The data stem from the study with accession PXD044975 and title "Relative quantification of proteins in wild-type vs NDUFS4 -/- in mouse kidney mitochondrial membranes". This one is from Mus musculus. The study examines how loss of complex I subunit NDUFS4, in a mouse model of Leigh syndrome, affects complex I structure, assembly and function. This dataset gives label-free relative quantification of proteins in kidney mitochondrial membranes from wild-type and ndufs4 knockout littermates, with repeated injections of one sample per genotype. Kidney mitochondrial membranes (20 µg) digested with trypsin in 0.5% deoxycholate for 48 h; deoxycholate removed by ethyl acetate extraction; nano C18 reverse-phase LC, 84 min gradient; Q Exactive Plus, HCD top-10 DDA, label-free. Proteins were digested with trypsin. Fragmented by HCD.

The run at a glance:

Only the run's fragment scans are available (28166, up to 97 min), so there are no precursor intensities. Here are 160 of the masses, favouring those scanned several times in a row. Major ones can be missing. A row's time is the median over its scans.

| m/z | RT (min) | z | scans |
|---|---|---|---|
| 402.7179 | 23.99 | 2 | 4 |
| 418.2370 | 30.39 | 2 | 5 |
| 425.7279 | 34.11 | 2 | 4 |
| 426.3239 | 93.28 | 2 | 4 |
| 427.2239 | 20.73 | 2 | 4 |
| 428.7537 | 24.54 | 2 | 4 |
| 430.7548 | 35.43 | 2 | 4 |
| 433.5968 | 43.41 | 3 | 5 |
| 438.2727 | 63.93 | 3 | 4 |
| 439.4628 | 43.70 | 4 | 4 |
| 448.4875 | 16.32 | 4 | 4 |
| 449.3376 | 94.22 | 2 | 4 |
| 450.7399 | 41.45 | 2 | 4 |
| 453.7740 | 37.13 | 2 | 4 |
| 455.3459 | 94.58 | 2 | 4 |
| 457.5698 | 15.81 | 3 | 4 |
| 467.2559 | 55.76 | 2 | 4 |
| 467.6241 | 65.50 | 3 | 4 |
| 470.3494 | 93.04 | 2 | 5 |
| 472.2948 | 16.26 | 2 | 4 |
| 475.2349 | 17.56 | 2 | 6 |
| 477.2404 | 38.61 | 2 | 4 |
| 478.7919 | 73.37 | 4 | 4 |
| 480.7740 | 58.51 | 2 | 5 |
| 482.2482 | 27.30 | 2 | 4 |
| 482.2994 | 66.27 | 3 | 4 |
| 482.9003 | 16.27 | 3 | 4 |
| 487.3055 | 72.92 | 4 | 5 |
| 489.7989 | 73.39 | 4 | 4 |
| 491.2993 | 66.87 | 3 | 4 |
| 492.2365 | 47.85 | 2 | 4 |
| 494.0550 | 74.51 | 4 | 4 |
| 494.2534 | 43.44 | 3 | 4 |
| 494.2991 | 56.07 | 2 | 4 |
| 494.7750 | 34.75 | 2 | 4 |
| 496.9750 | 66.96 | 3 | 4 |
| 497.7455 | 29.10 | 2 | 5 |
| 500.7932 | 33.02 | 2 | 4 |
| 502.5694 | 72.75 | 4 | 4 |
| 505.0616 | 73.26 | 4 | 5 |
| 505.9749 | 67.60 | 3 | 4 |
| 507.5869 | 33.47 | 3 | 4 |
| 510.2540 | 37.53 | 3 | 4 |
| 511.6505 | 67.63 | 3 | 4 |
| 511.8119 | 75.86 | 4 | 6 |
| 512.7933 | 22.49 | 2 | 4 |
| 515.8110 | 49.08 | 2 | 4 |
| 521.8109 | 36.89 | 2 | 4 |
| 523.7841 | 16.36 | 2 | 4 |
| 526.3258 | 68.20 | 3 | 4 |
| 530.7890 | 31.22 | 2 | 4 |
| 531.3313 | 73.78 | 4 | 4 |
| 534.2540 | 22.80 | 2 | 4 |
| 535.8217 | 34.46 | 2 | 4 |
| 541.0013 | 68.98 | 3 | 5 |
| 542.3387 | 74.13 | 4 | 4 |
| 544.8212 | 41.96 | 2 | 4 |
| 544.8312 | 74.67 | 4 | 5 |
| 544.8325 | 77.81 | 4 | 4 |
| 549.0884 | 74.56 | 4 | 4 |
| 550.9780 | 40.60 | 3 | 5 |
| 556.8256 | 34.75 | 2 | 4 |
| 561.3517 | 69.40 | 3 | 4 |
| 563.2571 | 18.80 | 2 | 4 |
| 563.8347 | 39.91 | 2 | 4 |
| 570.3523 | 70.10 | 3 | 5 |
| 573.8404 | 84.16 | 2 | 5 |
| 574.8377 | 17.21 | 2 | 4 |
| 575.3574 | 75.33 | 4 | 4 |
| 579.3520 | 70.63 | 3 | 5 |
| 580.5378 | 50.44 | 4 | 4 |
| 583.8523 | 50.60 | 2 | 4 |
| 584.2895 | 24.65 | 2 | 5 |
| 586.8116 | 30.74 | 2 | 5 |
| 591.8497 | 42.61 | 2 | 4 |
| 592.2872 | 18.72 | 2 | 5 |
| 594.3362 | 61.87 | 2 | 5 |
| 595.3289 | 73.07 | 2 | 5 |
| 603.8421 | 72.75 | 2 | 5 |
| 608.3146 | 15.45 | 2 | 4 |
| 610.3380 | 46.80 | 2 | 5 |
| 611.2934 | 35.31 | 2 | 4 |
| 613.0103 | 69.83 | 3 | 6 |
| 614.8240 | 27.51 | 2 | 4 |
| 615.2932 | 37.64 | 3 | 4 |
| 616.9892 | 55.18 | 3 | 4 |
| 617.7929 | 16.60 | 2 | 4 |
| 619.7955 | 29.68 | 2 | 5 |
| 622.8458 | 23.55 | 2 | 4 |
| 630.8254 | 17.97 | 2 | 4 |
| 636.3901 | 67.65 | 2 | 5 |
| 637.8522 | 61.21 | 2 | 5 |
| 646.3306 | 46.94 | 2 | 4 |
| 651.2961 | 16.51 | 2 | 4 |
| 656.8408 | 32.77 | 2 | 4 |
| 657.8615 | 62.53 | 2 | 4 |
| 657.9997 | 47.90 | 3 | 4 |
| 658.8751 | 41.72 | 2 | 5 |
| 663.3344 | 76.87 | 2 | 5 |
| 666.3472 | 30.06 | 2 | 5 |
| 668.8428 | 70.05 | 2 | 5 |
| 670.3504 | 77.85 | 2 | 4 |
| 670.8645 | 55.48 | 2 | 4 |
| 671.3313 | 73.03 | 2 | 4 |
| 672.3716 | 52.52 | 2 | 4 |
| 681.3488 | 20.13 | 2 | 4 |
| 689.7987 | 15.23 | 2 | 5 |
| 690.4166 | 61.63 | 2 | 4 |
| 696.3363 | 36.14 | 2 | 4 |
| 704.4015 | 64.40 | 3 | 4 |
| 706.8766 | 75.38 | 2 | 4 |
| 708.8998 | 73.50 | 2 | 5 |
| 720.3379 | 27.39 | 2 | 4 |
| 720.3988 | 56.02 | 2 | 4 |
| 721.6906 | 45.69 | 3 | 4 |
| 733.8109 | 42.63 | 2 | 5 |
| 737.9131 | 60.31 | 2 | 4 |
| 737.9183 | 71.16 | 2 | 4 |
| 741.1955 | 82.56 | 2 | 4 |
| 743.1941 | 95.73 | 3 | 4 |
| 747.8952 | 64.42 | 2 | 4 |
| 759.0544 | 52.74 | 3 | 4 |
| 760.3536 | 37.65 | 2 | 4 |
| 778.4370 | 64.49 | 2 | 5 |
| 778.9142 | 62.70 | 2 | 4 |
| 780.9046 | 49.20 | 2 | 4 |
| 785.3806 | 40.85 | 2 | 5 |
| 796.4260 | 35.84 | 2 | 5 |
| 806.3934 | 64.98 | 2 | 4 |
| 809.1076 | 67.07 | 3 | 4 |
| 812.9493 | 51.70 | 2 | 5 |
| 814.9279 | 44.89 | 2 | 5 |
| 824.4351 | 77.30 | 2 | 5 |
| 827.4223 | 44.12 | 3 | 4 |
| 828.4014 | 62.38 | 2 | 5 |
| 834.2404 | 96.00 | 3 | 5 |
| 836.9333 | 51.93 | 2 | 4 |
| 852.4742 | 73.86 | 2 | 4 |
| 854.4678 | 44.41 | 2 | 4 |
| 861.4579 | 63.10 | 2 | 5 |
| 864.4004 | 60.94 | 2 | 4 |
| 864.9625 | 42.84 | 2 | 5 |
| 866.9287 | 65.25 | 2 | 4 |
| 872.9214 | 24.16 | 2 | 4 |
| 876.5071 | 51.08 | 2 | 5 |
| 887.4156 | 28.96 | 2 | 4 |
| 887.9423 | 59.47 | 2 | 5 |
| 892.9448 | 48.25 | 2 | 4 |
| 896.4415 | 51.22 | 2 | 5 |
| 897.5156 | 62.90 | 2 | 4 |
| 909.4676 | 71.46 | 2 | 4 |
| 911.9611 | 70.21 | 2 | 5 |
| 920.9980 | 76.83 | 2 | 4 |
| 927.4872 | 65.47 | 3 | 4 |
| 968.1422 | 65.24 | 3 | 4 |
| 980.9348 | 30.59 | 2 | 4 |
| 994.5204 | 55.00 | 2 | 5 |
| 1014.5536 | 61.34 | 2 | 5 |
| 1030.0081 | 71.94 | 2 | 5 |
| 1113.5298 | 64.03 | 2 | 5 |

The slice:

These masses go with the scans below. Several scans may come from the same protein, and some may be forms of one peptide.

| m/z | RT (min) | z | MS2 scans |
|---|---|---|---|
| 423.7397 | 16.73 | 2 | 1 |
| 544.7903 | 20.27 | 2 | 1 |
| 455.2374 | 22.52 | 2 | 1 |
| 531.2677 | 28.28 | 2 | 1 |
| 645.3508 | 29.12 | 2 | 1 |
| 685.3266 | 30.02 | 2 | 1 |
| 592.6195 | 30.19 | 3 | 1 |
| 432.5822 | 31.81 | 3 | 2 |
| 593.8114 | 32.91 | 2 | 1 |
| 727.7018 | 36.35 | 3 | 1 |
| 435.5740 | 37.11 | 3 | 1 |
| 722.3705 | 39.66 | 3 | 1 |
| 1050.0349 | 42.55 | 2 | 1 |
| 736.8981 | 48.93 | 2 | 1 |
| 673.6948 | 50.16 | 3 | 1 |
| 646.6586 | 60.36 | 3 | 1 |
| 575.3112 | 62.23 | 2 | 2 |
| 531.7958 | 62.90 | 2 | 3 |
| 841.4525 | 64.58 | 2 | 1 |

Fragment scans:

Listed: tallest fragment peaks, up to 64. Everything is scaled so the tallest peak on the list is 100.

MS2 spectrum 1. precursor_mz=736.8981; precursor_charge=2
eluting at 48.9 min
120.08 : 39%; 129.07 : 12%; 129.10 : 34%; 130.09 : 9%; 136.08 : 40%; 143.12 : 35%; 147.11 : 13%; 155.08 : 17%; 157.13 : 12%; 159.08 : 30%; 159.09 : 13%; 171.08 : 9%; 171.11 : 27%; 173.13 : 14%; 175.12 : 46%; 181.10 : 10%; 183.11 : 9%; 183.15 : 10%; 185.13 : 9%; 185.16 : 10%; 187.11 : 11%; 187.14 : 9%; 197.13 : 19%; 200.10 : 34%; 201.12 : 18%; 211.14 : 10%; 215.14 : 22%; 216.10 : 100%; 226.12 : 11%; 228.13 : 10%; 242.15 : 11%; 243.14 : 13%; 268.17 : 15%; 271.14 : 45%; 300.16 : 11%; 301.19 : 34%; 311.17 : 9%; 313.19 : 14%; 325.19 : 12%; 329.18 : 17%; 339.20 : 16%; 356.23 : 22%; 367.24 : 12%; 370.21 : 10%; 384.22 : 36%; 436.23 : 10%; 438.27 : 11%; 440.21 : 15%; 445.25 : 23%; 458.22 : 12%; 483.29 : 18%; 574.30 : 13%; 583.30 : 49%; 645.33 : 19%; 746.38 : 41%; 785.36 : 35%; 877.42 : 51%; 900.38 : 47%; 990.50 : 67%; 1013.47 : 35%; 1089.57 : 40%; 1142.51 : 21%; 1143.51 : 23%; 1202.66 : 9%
Assigned peaks: y9 990.50, y8 877.42, y1 175.12, b4 271.14, y7 746.38, y10 1089.57, b5 384.22, b3 200.10, y4 445.25, a5 356.23, y6 645.33, b6 483.29, y5 574.30, b2 129.07, y11 1202.66
Sequences that fit:
1) GAAALVLMTAEAAQR, probability 99%
Protein: Acetyl-CoA acetyltransferase, mitochondrial (Acat1, Q8QZT1)

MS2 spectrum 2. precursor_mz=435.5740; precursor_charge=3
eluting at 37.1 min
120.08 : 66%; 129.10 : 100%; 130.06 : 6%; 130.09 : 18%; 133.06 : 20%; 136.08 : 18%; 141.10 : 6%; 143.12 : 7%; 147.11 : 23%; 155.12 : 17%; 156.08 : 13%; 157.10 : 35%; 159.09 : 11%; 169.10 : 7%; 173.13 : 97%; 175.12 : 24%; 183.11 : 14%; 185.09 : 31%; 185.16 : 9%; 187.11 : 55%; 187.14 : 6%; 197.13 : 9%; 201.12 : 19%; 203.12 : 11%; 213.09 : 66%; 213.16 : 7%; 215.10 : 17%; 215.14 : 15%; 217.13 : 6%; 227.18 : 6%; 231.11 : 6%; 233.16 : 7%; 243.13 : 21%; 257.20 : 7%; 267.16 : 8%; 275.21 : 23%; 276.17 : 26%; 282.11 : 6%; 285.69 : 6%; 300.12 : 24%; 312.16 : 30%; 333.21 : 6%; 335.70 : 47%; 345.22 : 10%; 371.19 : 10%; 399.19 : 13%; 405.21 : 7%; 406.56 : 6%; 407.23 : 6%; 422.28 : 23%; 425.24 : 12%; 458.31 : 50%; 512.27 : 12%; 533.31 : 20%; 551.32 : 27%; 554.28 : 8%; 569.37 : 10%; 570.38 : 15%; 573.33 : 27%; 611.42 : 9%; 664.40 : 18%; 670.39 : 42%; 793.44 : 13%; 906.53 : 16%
Assigned peaks: y1-H2O 129.10, imm F 120.08, a2 157.10, b2 185.09, PDV internal 312.16, y4 551.32, b3 300.12, y1 147.11, y3 422.28, y2 275.21, y4-H2O 533.31, y5 664.40, y1-NH3 130.09, y7 906.53, b4 399.19, y6 793.44, PDVL internal 425.24, b5 512.27, a4 371.19, y4-H2O(2+) 267.16, y2-H2O 257.20, EFK internal 405.21, y10(3+) 406.56, b3-H2O 282.11
Sequences that fit:
1) SPDVLEIEFKK, probability 99%
Protein: Argininosuccinate synthase (Ass1, P16460)

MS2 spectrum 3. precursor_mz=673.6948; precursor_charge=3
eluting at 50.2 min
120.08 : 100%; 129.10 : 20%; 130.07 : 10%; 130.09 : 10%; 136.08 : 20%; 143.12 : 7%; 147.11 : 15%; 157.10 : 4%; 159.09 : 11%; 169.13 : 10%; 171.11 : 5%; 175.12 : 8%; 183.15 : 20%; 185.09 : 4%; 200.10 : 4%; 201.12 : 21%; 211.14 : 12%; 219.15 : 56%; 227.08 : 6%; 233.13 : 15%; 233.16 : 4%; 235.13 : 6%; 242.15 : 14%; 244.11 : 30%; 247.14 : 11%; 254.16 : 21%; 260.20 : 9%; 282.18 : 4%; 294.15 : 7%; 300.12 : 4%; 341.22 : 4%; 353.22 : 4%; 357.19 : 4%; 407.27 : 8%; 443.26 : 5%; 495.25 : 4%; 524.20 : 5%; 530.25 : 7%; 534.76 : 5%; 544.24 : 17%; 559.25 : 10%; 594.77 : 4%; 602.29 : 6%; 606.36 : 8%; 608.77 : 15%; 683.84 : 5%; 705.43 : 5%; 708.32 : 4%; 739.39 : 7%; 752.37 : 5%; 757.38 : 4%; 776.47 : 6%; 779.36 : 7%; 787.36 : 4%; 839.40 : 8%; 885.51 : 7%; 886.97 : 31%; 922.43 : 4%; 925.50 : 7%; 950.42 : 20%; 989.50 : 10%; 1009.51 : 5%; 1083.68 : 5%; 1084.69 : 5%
Assigned peaks: imm F 120.08, a2 219.15, y15(2+) 886.97, y1-H2O 129.10, imm Y 136.08, y1 147.11, AVA internal 242.15, b2 247.14, y1-NH3 130.09, y2 260.20, y3 407.27, y5 606.36, PRPPYQ internal 739.39, y7 776.47, y6 705.43, y6(2+) 353.22
Sequences that fit:
1) VFPRPPYQEEAVAQFLK, probability 90%
Protein: Tripeptidyl-peptidase 1 (Tpp1, O89023)

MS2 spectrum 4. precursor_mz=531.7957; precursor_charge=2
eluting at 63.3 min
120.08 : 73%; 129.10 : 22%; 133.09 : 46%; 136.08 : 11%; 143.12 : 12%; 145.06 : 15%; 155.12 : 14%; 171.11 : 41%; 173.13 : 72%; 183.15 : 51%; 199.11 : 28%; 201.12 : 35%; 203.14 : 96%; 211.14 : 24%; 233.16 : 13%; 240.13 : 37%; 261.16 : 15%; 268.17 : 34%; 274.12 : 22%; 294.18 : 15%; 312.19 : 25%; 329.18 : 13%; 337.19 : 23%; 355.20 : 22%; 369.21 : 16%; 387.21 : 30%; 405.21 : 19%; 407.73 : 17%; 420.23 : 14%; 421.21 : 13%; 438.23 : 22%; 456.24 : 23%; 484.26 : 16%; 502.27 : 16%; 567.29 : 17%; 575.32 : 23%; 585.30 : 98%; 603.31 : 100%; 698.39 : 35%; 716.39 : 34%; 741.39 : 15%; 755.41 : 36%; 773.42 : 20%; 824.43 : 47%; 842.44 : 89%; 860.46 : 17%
Assigned peaks: b6 603.31, b6-H2O 585.30, y2 203.14, b9-H2O 842.44, imm F 120.08, SL-CO internal 173.13, PI-CO internal 183.15, a2 171.11, b8-H2O 755.41, b7-H2O 698.39, SL internal 201.12, PIG internal 268.17, b7 716.39, b2 199.11, b3 312.19, PI internal 211.14, b5 456.24, a6 575.32, PIGS internal 355.20, b5-H2O 438.23, b8 773.42, IGSF internal 405.21, b9 860.46, PIGSF internal 502.27, b4 369.21, b3-H2O 294.18, GS internal 145.06, FL internal 261.16, FL-CO internal 233.16, y4-H2O 329.18
Sequences that fit:
1) TPIGSFLGSLA, probability 99%
Protein: Acetyl-CoA acetyltransferase, mitochondrial (Acat1, Q8QZT1)

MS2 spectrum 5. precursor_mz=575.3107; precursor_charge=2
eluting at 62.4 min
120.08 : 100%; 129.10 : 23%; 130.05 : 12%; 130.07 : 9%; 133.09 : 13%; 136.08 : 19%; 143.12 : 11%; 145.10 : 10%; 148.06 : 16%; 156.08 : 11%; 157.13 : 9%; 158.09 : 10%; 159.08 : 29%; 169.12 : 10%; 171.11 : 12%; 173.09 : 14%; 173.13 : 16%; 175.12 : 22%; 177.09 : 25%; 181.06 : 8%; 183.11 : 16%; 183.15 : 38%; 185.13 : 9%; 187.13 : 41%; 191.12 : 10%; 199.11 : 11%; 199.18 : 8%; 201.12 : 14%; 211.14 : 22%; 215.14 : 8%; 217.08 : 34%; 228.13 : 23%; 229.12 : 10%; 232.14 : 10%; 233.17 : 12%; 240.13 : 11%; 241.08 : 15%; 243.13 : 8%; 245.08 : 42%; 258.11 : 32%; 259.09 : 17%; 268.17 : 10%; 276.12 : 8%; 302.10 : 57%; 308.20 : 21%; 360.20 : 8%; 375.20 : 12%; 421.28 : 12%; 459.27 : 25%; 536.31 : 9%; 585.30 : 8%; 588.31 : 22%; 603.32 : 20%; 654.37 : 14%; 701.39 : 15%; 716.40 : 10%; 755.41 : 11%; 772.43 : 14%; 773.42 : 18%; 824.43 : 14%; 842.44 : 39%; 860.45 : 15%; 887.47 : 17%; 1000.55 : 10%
Against scan 4, this peptide measures about 87.03 Da heavier. Shared peaks include that scan's b2, b6, b7, b8 and b9.
Assigned peaks: imm F 120.08, b9-H2O 842.44, y2-H2O 159.08, y2 177.09, b6 603.32, b8 773.42, b9 860.45, a2 171.11, b2 199.11, b8-H2O 755.41, PIG internal 268.17, b7 716.40, b6-H2O 585.30
Sequences that fit:
1) TPIGSFLGSLAS, probability 99%
Protein: Acetyl-CoA acetyltransferase, mitochondrial (Acat1, Q8QZT1)

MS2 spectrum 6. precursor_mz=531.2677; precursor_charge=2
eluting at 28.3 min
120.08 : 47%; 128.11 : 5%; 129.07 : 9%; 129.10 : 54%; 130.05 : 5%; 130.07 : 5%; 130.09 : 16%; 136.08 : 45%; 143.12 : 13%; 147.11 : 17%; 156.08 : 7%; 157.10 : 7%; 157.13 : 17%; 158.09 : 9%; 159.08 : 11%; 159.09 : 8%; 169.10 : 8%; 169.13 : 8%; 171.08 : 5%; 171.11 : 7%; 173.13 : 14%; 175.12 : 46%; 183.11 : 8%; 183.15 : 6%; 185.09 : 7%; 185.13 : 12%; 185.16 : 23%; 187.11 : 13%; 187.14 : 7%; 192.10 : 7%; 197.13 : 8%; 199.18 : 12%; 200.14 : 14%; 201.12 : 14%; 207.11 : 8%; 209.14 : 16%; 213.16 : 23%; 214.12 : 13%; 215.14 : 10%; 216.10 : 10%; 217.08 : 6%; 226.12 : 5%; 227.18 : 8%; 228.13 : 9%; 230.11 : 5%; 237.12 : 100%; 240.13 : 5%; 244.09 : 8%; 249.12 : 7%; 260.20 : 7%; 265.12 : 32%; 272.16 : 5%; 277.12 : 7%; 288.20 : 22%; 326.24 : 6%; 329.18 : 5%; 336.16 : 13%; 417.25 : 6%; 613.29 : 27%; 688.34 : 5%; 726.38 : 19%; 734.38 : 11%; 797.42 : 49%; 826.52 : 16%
Assigned peaks: a2 237.12, y7 797.42, y1 175.12, imm Y 136.08, b2 265.12, y5 613.29, y6 726.38, b3 336.16, y1-NH3 158.09, ALS internal 272.16
Sequences that fit:
1) TYALSSYTR, probability 98%
Protein: Acetyl-CoA acetyltransferase, mitochondrial (Acat1, Q8QZT1)

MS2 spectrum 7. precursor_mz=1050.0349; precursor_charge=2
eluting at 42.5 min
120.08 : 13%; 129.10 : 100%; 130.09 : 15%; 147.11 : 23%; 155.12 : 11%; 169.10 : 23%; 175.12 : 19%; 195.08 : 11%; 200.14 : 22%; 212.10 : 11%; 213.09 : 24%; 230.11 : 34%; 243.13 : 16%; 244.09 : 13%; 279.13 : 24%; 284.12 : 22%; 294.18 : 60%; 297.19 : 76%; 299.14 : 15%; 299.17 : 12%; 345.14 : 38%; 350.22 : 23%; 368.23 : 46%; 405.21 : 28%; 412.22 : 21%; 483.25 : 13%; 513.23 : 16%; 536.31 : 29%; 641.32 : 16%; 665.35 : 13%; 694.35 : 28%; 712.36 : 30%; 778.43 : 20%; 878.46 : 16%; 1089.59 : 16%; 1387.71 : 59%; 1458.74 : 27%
Assigned peaks: y1-H2O 129.10, PAK internal 297.19, y2 294.18, y12 1387.71, PAKA internal 368.23, b3 345.14, b2 230.11, b7 712.36, y4 536.31, y3-H2O 405.21, y12(2+) 694.35, y13 1458.74, b2-NH3 213.09, y1 147.11, PA internal 169.10, AK internal 200.14, DPA internal 284.12, DPAK internal 412.22, y6 778.43, LE internal 243.13, y9 1089.59, b6 641.32, b5 513.23, PNS internal 299.14, y1-NH3 130.09, y5 665.35, QD internal 244.09, imm F 120.08, b2-H2O 212.10
Sequences that fit:
1) TQDPAKAPNSPDVLEIEFK, probability 99%
Protein: Argininosuccinate synthase (Ass1, P16460)

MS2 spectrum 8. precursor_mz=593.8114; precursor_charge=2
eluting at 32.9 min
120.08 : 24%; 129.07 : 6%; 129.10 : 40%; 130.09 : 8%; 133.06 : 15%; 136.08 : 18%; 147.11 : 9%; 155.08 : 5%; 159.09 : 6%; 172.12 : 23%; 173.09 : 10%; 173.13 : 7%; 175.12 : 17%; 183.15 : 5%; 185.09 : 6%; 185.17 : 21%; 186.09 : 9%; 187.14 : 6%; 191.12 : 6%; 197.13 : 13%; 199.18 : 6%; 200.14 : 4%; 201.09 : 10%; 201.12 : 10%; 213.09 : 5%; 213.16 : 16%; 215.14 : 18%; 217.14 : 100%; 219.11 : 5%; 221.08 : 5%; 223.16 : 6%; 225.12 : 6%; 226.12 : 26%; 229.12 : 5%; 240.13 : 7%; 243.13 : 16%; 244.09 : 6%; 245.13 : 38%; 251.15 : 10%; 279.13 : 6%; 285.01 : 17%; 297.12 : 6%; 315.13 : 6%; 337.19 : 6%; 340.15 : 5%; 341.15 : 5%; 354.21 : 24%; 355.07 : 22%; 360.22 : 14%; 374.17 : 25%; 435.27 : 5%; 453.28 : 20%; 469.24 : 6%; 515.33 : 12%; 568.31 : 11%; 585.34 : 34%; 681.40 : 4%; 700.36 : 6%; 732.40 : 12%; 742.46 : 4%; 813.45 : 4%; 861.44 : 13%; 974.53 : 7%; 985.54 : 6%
Assigned peaks: a2 217.14, b2 245.13, y5 585.34, b3 374.17, PQK internal 354.21, PQKV internal 453.28, y1 133.06, y3 360.22, y5-NH3 568.31, y6 700.36, DPQK internal 469.24, DPQ internal 341.15, y7 813.45
Sequences that fit:
1) MLEIDPQKVN, probability 99%
Protein: Acetyl-CoA acetyltransferase, mitochondrial (Acat1, Q8QZT1)

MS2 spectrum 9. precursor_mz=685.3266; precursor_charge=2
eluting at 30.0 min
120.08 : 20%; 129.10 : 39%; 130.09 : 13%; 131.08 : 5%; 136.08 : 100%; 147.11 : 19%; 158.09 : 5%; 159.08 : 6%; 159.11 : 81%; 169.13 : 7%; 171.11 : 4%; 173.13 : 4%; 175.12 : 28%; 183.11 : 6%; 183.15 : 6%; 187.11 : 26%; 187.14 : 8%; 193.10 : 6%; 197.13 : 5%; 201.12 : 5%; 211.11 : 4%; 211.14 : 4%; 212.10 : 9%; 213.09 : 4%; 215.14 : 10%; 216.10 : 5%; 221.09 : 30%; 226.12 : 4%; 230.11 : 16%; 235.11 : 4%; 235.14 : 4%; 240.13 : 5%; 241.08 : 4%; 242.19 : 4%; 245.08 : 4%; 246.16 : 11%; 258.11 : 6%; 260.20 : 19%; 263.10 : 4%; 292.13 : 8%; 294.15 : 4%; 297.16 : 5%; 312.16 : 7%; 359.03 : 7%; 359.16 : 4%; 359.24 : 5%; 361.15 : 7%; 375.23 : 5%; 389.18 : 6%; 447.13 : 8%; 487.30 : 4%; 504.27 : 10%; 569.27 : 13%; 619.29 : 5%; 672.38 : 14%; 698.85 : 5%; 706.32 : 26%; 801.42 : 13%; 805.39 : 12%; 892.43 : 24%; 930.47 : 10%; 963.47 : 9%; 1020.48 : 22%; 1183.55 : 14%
Assigned peaks: imm Y 136.08, a2 159.11, y1-H2O 129.10, YG internal 221.09, b2 187.11, y6 706.32, y8 892.43, y10 1020.48, y2 260.20, y1 147.11, y11 1183.55, y1-NH3 130.09, y7 805.39, y4 504.27, y9 963.47, YGA internal 292.13, SDED internal 447.13, b4-H2O 389.18, AS internal 159.08, YG-CO internal 193.10, y3 375.23, y5 619.29, GAS internal 216.10, AS-CO internal 131.08, DE internal 245.08, y2-H2O 242.19
Sequences that fit:
1) SVYGASVSDEDLK, probability 99%
Protein: MICOS complex subunit Mic19 (Chchd3, Q9CRB9)

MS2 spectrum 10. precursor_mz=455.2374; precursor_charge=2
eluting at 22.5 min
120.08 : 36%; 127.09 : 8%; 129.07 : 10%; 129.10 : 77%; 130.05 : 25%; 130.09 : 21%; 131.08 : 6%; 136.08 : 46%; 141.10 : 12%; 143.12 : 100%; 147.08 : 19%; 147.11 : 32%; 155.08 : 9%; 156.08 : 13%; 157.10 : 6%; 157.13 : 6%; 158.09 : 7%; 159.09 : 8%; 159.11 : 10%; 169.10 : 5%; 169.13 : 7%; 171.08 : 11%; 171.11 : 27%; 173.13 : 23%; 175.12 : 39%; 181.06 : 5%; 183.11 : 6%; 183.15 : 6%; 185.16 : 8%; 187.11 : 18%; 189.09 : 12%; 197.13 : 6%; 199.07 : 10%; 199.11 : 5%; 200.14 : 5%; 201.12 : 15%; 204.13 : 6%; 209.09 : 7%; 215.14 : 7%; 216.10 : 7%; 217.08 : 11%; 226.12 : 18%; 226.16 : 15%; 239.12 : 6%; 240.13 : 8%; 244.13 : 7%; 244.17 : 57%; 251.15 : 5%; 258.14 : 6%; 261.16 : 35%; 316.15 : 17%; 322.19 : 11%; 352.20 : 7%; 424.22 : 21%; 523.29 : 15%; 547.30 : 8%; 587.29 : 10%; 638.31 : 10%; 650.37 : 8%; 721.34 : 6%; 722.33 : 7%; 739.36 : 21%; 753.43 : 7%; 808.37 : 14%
Assigned peaks: a2 143.12, y1-H2O 129.10, a3 244.17, imm Y 136.08, y2 261.16, y1 147.11, b2 171.11, y3 424.22, y6 739.36, y1-NH3 130.09, TDV internal 316.15, y4 523.29, y5 638.31, y2-NH3 244.13, y6-NH3 722.33
Sequences that fit:
1) GLTDVYNK, probability 99%
Protein: Acetyl-CoA acetyltransferase, mitochondrial (Acat1, Q8QZT1)

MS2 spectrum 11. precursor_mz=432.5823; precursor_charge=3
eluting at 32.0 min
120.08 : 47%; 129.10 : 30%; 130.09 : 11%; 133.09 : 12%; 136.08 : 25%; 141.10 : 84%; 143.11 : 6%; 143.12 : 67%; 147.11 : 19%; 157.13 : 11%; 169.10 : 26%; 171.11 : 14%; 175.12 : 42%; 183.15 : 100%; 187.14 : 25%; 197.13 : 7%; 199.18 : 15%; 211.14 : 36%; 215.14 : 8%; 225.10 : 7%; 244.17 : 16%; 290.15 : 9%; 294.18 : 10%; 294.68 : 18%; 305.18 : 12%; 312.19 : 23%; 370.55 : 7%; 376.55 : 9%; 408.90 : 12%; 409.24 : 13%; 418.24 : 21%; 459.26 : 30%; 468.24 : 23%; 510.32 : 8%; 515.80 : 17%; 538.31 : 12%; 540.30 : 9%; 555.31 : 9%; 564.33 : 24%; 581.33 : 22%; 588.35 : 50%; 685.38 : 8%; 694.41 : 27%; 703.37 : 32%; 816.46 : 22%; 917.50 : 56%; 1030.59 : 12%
Assigned peaks: PL-CO internal 183.15, a2 141.10, GI-CO internal 143.12, y8 917.50, y5 588.35, y1 175.12, PL internal 211.14, y6 703.37, y8(2+) 459.26, b2 169.10, LT-CO internal 187.14, y10(2+) 564.33, PLT internal 312.19, y7 816.46, y3 418.24, y5(2+) 294.68, y9(2+) 515.80, GI internal 171.11, y11(3+)+i 409.24, y9 1030.59, y11(3+) 408.90, PLT-H2O internal 294.18, PLTLD internal 540.30, y10-H2O(2+) 555.31, y10(3+) 376.55, y2 290.15, LT internal 215.14, LT-H2O internal 197.13
Sequences that fit:
1) APPLTLDGIKDR, probability 99%
Protein: Acyl carrier protein, mitochondrial (Ndufab1, Q9CR21)

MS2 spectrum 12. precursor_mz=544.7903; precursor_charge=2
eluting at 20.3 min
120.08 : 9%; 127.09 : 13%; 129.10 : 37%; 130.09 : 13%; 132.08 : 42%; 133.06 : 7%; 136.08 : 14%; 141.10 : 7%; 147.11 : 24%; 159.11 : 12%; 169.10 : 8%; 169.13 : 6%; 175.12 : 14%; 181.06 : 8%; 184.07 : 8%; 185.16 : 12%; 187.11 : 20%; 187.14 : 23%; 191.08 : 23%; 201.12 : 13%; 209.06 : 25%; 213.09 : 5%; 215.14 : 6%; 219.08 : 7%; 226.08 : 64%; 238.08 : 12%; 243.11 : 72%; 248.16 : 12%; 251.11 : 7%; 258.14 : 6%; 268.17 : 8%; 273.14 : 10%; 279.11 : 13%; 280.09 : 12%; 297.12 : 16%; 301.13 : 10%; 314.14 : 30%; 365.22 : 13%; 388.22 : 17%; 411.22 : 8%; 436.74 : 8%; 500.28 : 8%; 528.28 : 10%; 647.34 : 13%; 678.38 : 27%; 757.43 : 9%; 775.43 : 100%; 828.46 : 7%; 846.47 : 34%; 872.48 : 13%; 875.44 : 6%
Assigned peaks: y7 775.43, b2 243.11, b2-NH3 226.08, y1-H2O 129.10, y8 846.47, b3 314.14, y6 678.38, y1 147.11, y7(2+) 388.22, b3-NH3 297.12, imm Y 136.08, y1-NH3 130.09, PPGL internal 365.22, y2 248.16, PPGLY internal 528.28, y7-H2O 757.43, AP internal 169.10, PGL internal 268.17, y3 411.22, AP-CO internal 141.10, y8-H2O 828.46
Sequences that fit:
1) NQAPPGLYTK, probability 99%
Protein: Argininosuccinate synthase (Ass1, P16460)

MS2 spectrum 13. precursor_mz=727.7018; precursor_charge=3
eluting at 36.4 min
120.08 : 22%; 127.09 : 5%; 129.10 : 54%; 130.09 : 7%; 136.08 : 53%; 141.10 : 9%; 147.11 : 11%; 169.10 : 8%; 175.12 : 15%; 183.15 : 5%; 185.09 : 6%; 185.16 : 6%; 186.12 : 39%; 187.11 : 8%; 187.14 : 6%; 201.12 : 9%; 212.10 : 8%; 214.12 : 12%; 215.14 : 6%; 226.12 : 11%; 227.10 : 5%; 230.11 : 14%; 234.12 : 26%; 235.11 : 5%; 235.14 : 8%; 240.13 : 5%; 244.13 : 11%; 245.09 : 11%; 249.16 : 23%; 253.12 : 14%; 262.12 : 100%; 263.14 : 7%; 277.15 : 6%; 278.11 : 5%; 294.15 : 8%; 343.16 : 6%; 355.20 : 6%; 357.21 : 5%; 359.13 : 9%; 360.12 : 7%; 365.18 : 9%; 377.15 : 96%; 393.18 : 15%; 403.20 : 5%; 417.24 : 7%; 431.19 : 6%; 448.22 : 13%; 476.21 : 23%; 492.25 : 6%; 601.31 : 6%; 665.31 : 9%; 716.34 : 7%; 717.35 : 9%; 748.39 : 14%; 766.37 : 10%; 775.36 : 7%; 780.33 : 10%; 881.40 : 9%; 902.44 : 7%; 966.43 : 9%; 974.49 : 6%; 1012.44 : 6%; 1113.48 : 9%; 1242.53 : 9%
Assigned peaks: y1-H2O 129.10, imm Y 136.08, a2 249.16, imm F 120.08, b6 748.39, y1 147.11, y6 780.33, y8 966.43, y5 665.31, y12(2+) 717.35, y2 294.15, y1-NH3 130.09, y8-CH4SO 902.44, y6-CH4SO 716.34, y5-CH4SO 601.31, b2 277.15, b8 974.49, PEK internal 355.20, DKI internal 357.21
Sequences that fit:
1) LYDKIDPEKLSVN[+0.9840]SHFM[+15.9949]K, probability 90%
Protein: Acyl carrier protein, mitochondrial (Ndufab1, Q9CR21)

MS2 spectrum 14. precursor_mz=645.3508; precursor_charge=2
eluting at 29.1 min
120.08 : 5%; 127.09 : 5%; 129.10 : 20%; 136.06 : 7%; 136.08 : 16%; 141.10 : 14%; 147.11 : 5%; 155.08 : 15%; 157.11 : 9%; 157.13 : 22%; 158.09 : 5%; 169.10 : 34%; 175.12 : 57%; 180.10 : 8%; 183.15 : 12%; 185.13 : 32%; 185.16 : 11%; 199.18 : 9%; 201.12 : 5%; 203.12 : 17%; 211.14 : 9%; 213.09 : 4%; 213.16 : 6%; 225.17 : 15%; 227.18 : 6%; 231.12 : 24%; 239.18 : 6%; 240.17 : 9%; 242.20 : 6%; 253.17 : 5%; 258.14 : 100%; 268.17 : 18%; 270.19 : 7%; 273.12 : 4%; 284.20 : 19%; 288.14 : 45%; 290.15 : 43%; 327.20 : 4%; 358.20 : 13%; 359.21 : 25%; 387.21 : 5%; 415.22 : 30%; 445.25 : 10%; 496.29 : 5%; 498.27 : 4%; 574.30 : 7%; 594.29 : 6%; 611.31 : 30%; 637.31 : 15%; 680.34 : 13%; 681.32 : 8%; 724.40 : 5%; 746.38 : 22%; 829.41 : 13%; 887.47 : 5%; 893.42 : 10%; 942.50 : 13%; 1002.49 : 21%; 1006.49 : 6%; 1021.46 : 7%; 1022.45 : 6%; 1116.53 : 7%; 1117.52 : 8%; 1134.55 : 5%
Compared with scan 1, the neutral mass is about 183.09 Da lighter. The peaks in common include that scan's y1, y4, y5 and y7.
Assigned peaks: y1 175.12, b2 185.13, a2 157.13, y7 746.38, b3 284.20, y8-CH4SO 829.41, y9-CH4SO 942.50, y4 445.25, y8 893.42, y1-H2O 157.11, y5 574.30, y9 1006.49, y1-NH3 158.09
Sequences that fit:
1) ALVLM[+15.9949]TAEAAQR, probability 99%
Protein: Acetyl-CoA acetyltransferase, mitochondrial (Acat1, Q8QZT1)

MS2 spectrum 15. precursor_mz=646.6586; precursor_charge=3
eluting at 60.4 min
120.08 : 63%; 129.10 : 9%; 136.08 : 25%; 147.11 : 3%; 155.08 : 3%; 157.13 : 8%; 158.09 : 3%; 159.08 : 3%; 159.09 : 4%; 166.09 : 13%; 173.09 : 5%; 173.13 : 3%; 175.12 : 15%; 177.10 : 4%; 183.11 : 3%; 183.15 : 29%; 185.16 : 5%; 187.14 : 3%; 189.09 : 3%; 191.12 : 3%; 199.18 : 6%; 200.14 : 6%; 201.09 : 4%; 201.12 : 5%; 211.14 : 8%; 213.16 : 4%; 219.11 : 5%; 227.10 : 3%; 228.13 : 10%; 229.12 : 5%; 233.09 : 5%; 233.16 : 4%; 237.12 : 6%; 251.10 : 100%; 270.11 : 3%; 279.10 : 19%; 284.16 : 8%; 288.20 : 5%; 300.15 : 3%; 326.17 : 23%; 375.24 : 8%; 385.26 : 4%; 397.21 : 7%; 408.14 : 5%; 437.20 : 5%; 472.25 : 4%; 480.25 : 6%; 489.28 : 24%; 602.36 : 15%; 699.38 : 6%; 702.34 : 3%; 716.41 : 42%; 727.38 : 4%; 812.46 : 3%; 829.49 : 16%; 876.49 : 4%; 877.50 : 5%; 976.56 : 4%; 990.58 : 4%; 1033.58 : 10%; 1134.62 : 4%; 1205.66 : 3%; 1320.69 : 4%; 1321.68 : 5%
Assigned peaks: a2 251.10, imm F 120.08, y6 716.41, PI-CO internal 183.15, imm Y 136.08, y4 489.28, PID internal 326.17, b2 279.10, y7 829.49, y1 175.12, y5 602.36, y9 1033.58, IN internal 228.13, y3 375.24, PI internal 211.14, PIDA internal 397.21, y6-NH3 699.38, IN-CO internal 200.14, SL internal 201.12, AT internal 173.09, y2 288.20, ID internal 229.12, b3 408.14, y10 1134.62, y12 1320.69, y8 976.56, y4-NH3 472.25, SL-H2O internal 183.11, y7-NH3 812.46, AT-H2O internal 155.08, y11 1205.66, IDA internal 300.15, y1-NH3 158.09, SL-CO internal 173.13, TG internal 159.08, EP internal 227.10
Sequences that fit:
1) DYEPIDATGFININSLR, probability 99%
Protein: Argininosuccinate synthase (Ass1, P16460)

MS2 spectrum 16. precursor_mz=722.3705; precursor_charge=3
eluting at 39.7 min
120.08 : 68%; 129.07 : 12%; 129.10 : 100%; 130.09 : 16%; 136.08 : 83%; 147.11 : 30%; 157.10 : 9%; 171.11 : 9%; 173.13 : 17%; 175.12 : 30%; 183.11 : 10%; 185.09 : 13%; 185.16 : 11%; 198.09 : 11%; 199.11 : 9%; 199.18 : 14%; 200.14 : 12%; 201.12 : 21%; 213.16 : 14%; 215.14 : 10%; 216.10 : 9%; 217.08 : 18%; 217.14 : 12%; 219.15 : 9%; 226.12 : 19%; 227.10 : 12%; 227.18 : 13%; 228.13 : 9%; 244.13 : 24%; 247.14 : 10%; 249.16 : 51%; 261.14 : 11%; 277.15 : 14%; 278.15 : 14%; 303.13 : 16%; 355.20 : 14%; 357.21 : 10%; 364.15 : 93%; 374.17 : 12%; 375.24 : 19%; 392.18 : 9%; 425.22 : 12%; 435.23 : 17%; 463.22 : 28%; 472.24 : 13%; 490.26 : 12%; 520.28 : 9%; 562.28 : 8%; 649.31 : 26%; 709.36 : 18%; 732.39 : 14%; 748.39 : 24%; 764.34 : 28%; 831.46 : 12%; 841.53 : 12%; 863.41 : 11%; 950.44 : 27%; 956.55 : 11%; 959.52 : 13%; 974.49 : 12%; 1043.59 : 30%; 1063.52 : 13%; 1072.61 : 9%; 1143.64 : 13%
Relative to scan 13, the neutral mass is about 15.99 Da lighter. Shared peaks include that scan's b2, b6, b8 and y1. Moved by the same mass, divided by the ion's charge: scan 13's y2 to 278.15, y5 to 649.31, y6 to 764.34, y8 to 950.44, y12(2+) to 709.36.
Assigned peaks: y1-H2O 129.10, imm Y 136.08, imm F 120.08, a2 249.16, y1 147.11, y6 764.34, y8 950.44, y5 649.31, b6 748.39, y12(2+) 709.36, y1-NH3 130.09, b2 277.15, PEK internal 355.20, y2 278.15, y9 1063.52, DKID internal 472.24, y3 425.22, b3-H2O 374.17, b8 974.49, y7 863.41, DKI internal 357.21, b3 392.18, b4 520.28, y4 562.28
Sequences that fit:
1) LYDKIDPEKLSVN[+0.9840]SHFMK, probability 99%
Protein: Acyl carrier protein, mitochondrial (Ndufab1, Q9CR21)

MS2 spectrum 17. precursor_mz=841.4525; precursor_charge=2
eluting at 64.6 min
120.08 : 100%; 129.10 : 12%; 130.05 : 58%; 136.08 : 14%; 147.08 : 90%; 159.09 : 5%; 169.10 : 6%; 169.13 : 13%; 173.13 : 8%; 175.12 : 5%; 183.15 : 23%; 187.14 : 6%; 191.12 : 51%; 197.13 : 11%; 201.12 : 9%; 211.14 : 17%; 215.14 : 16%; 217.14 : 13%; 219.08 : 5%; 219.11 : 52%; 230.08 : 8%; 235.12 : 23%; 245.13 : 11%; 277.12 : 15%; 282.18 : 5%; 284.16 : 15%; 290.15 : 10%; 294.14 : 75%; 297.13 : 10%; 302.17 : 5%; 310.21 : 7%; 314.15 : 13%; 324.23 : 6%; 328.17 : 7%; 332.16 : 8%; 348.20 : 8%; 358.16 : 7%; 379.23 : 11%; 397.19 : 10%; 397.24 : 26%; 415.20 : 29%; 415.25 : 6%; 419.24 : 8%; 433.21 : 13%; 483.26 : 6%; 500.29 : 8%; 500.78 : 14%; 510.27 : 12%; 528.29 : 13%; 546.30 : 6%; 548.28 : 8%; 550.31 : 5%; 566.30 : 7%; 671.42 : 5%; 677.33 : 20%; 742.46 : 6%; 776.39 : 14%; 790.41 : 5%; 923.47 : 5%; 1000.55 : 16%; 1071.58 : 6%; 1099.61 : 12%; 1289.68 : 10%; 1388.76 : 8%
Assigned peaks: imm F 120.08, y1 147.08, y2 294.14, y1-NH3 130.05, b2 219.11, a2 191.12, PI-CO internal 183.15, PH internal 235.12, PHLAEE internal 677.33, PI internal 211.14, y2-NH3 277.12, b12 1289.68, b3 290.15, PHLAE internal 548.28, LPH internal 348.20, PHLA internal 419.24, b5 500.29, b13 1388.76, EEV internal 358.16, PIL internal 324.23, AP internal 169.10, API internal 282.18, PILPHL internal 671.42
Sequences that fit:
1) AFAPILPHLAEEVFQ, probability 65%
Protein: Isoleucine--tRNA ligase, mitochondrial (Iars2, Q8BIJ6), if the peptide is right

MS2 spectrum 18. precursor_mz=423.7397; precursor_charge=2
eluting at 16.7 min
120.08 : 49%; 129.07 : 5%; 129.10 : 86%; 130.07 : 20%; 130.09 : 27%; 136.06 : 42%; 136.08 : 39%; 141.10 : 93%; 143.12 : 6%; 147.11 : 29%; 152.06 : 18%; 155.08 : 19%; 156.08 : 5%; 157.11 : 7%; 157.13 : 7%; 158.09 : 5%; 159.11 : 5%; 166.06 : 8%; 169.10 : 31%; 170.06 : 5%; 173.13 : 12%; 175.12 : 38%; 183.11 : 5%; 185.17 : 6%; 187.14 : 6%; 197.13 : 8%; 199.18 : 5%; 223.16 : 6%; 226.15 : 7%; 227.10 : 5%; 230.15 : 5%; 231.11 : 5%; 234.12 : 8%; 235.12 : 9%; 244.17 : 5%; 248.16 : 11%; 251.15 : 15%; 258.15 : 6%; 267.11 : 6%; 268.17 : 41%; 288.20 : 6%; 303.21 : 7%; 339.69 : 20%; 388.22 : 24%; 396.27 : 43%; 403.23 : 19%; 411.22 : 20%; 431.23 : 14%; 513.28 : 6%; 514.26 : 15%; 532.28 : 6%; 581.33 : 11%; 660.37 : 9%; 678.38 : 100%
Relative to scan 12, the neutral mass is about 242.10 Da lighter. Recurring here: that scan's y1, y2, y3, y6 and y7(2+).
Assigned peaks: y6 678.38, a2 141.10, y1-H2O 129.10, PGL internal 268.17, imm Y 136.08, b2 169.10, y1 147.11, y1-NH3 130.09, y7(2+) 388.22, y3 411.22, y6(2+) 339.69, PG internal 155.08, PGLY internal 431.23, y5 581.33, y2 248.16, y6-H2O 660.37, PGLYT internal 532.28, y2-H2O 230.15
Sequences that fit:
1) APPGLYTK, probability 99%
Protein: Argininosuccinate synthase (Ass1, P16460)

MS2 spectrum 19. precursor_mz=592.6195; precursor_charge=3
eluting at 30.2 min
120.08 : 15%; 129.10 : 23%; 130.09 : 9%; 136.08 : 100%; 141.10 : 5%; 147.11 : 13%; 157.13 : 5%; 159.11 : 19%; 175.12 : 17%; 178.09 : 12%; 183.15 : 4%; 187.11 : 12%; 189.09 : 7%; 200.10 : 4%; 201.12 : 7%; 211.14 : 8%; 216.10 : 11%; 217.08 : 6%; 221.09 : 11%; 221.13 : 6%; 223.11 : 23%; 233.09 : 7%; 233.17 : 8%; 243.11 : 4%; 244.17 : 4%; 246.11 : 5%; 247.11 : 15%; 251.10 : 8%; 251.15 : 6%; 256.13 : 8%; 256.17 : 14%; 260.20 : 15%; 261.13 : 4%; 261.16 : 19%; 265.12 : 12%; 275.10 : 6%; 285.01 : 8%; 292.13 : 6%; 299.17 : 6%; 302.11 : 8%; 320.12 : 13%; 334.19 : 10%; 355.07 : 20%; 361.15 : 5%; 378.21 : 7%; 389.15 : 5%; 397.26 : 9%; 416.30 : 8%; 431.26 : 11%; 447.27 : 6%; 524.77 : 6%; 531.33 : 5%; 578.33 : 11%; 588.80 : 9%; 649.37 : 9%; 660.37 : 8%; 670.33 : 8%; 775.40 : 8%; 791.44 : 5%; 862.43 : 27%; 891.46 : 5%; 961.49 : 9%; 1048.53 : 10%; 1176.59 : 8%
Assigned peaks: imm Y 136.08, y7 862.43, a2 223.11, y1 175.12, b3-H2O 320.12, GAS internal 216.10, y9 1048.53, y11(2+) 588.80, y8 961.49, b2 251.10, y3 416.30, y5 660.37, y11 1176.59, y6 775.40, y12(2+) 670.33, b2-H2O 233.09, y9(2+) 524.77, YGA internal 292.13, y4 531.33
Sequences that fit:
1) YSSVYGASVSDEDLKR, probability 99%
Protein: MICOS complex subunit Mic19 (Chchd3, Q9CRB9)

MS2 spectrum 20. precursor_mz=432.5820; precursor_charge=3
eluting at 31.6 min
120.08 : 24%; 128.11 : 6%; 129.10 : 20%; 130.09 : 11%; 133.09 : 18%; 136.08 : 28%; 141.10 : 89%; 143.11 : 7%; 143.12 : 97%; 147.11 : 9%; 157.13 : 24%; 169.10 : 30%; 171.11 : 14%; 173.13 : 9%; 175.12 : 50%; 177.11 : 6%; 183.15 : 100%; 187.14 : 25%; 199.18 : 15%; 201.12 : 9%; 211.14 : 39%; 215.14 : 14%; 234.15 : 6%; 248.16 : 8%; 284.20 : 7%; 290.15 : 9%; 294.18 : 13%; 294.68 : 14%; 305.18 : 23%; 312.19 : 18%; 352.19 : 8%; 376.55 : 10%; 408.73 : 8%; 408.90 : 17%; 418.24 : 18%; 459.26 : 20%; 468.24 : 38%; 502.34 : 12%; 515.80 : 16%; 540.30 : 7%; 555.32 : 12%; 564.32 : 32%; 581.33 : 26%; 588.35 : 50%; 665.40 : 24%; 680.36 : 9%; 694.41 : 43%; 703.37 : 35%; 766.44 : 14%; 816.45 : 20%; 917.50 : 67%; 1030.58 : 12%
The same precursor as scan 11 and at about the same time. The peaks in common include that scan's y7, y8, y8(2+), y9, y9(2+), y10(2+), y10(3+) and y11(3+).
Assigned peaks: a2 141.10, y8 917.50, y5 588.35, y1 175.12, y6 703.37, y10(2+) 564.32, b2 169.10, y8(2+) 459.26, y7 816.45, PLT internal 312.19, y3 418.24, y11(3+) 408.90, y9(2+) 515.80, y5(2+) 294.68, PLT-H2O internal 294.18, y9 1030.58, y10-H2O(2+) 555.32, y10(3+) 376.55, y2 290.15, y6(2+) 352.19, y7(2+) 408.73, PLTLD internal 540.30
Sequences that fit:
1) APPLTLDGIKDR, probability 99%
Protein: Acyl carrier protein, mitochondrial (Ndufab1, Q9CR21)

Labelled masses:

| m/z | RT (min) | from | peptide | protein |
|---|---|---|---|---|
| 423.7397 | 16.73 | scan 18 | APPGLYTK | Ass1 |
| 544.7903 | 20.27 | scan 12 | NQAPPGLYTK | Ass1 |
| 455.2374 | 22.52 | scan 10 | GLTDVYNK | Acat1 |
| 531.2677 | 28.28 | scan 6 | TYALSSYTR | Acat1 |
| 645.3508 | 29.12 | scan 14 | ALVLM[+15.9949]TAEAAQR | Acat1 |
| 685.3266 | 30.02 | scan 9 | SVYGASVSDEDLK | Chchd3 |
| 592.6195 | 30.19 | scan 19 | YSSVYGASVSDEDLKR | Chchd3 |
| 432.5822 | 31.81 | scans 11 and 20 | APPLTLDGIKDR | Ndufab1 |
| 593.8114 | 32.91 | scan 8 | MLEIDPQKVN | Acat1 |
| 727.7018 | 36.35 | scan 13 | LYDKIDPEKLSVN[+0.9840]SHFM[+15.9949]K | Ndufab1 |
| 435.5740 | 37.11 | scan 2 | SPDVLEIEFKK | Ass1 |
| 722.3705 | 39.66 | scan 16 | LYDKIDPEKLSVN[+0.9840]SHFMK | Ndufab1 |
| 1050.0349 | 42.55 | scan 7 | TQDPAKAPNSPDVLEIEFK | Ass1 |
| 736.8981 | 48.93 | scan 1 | GAAALVLMTAEAAQR | Acat1 |
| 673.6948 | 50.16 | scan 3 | VFPRPPYQEEAVAQFLK | Tpp1 |
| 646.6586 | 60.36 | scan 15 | DYEPIDATGFININSLR | Ass1 |
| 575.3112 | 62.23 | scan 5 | TPIGSFLGSLAS | Acat1 |
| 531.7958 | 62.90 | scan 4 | TPIGSFLGSLA | Acat1 |
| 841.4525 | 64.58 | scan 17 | AFAPILPHLAEEVFQ (uncertain) | Iars2, if the peptide is right |

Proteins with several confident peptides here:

- Scans 1, 4, 5, 6, 8, 10 and 14: 7 peptides of Acetyl-CoA acetyltransferase, mitochondrial (Acat1, Q8QZT1). These scans cover residues 47-58, 180-187, 210-218, 286-300 and 363-372 of its 424 residues.
- Scans 2, 7, 12, 15 and 18: 5 peptides of Argininosuccinate synthase (Ass1, P16460). These scans cover residues 200-229 and 382-398 of its 412 residues.
- Scans 9 and 19: 2 peptides of MICOS complex subunit Mic19 (Chchd3, Q9CRB9). These scans cover residues 49-64 of its 227 residues.
- Scans 11, 13, 16 and 20: 2 peptides of Acyl carrier protein, mitochondrial (Ndufab1, Q9CR21). These scans cover residues 71-82 and 89-106 of its 156 residues.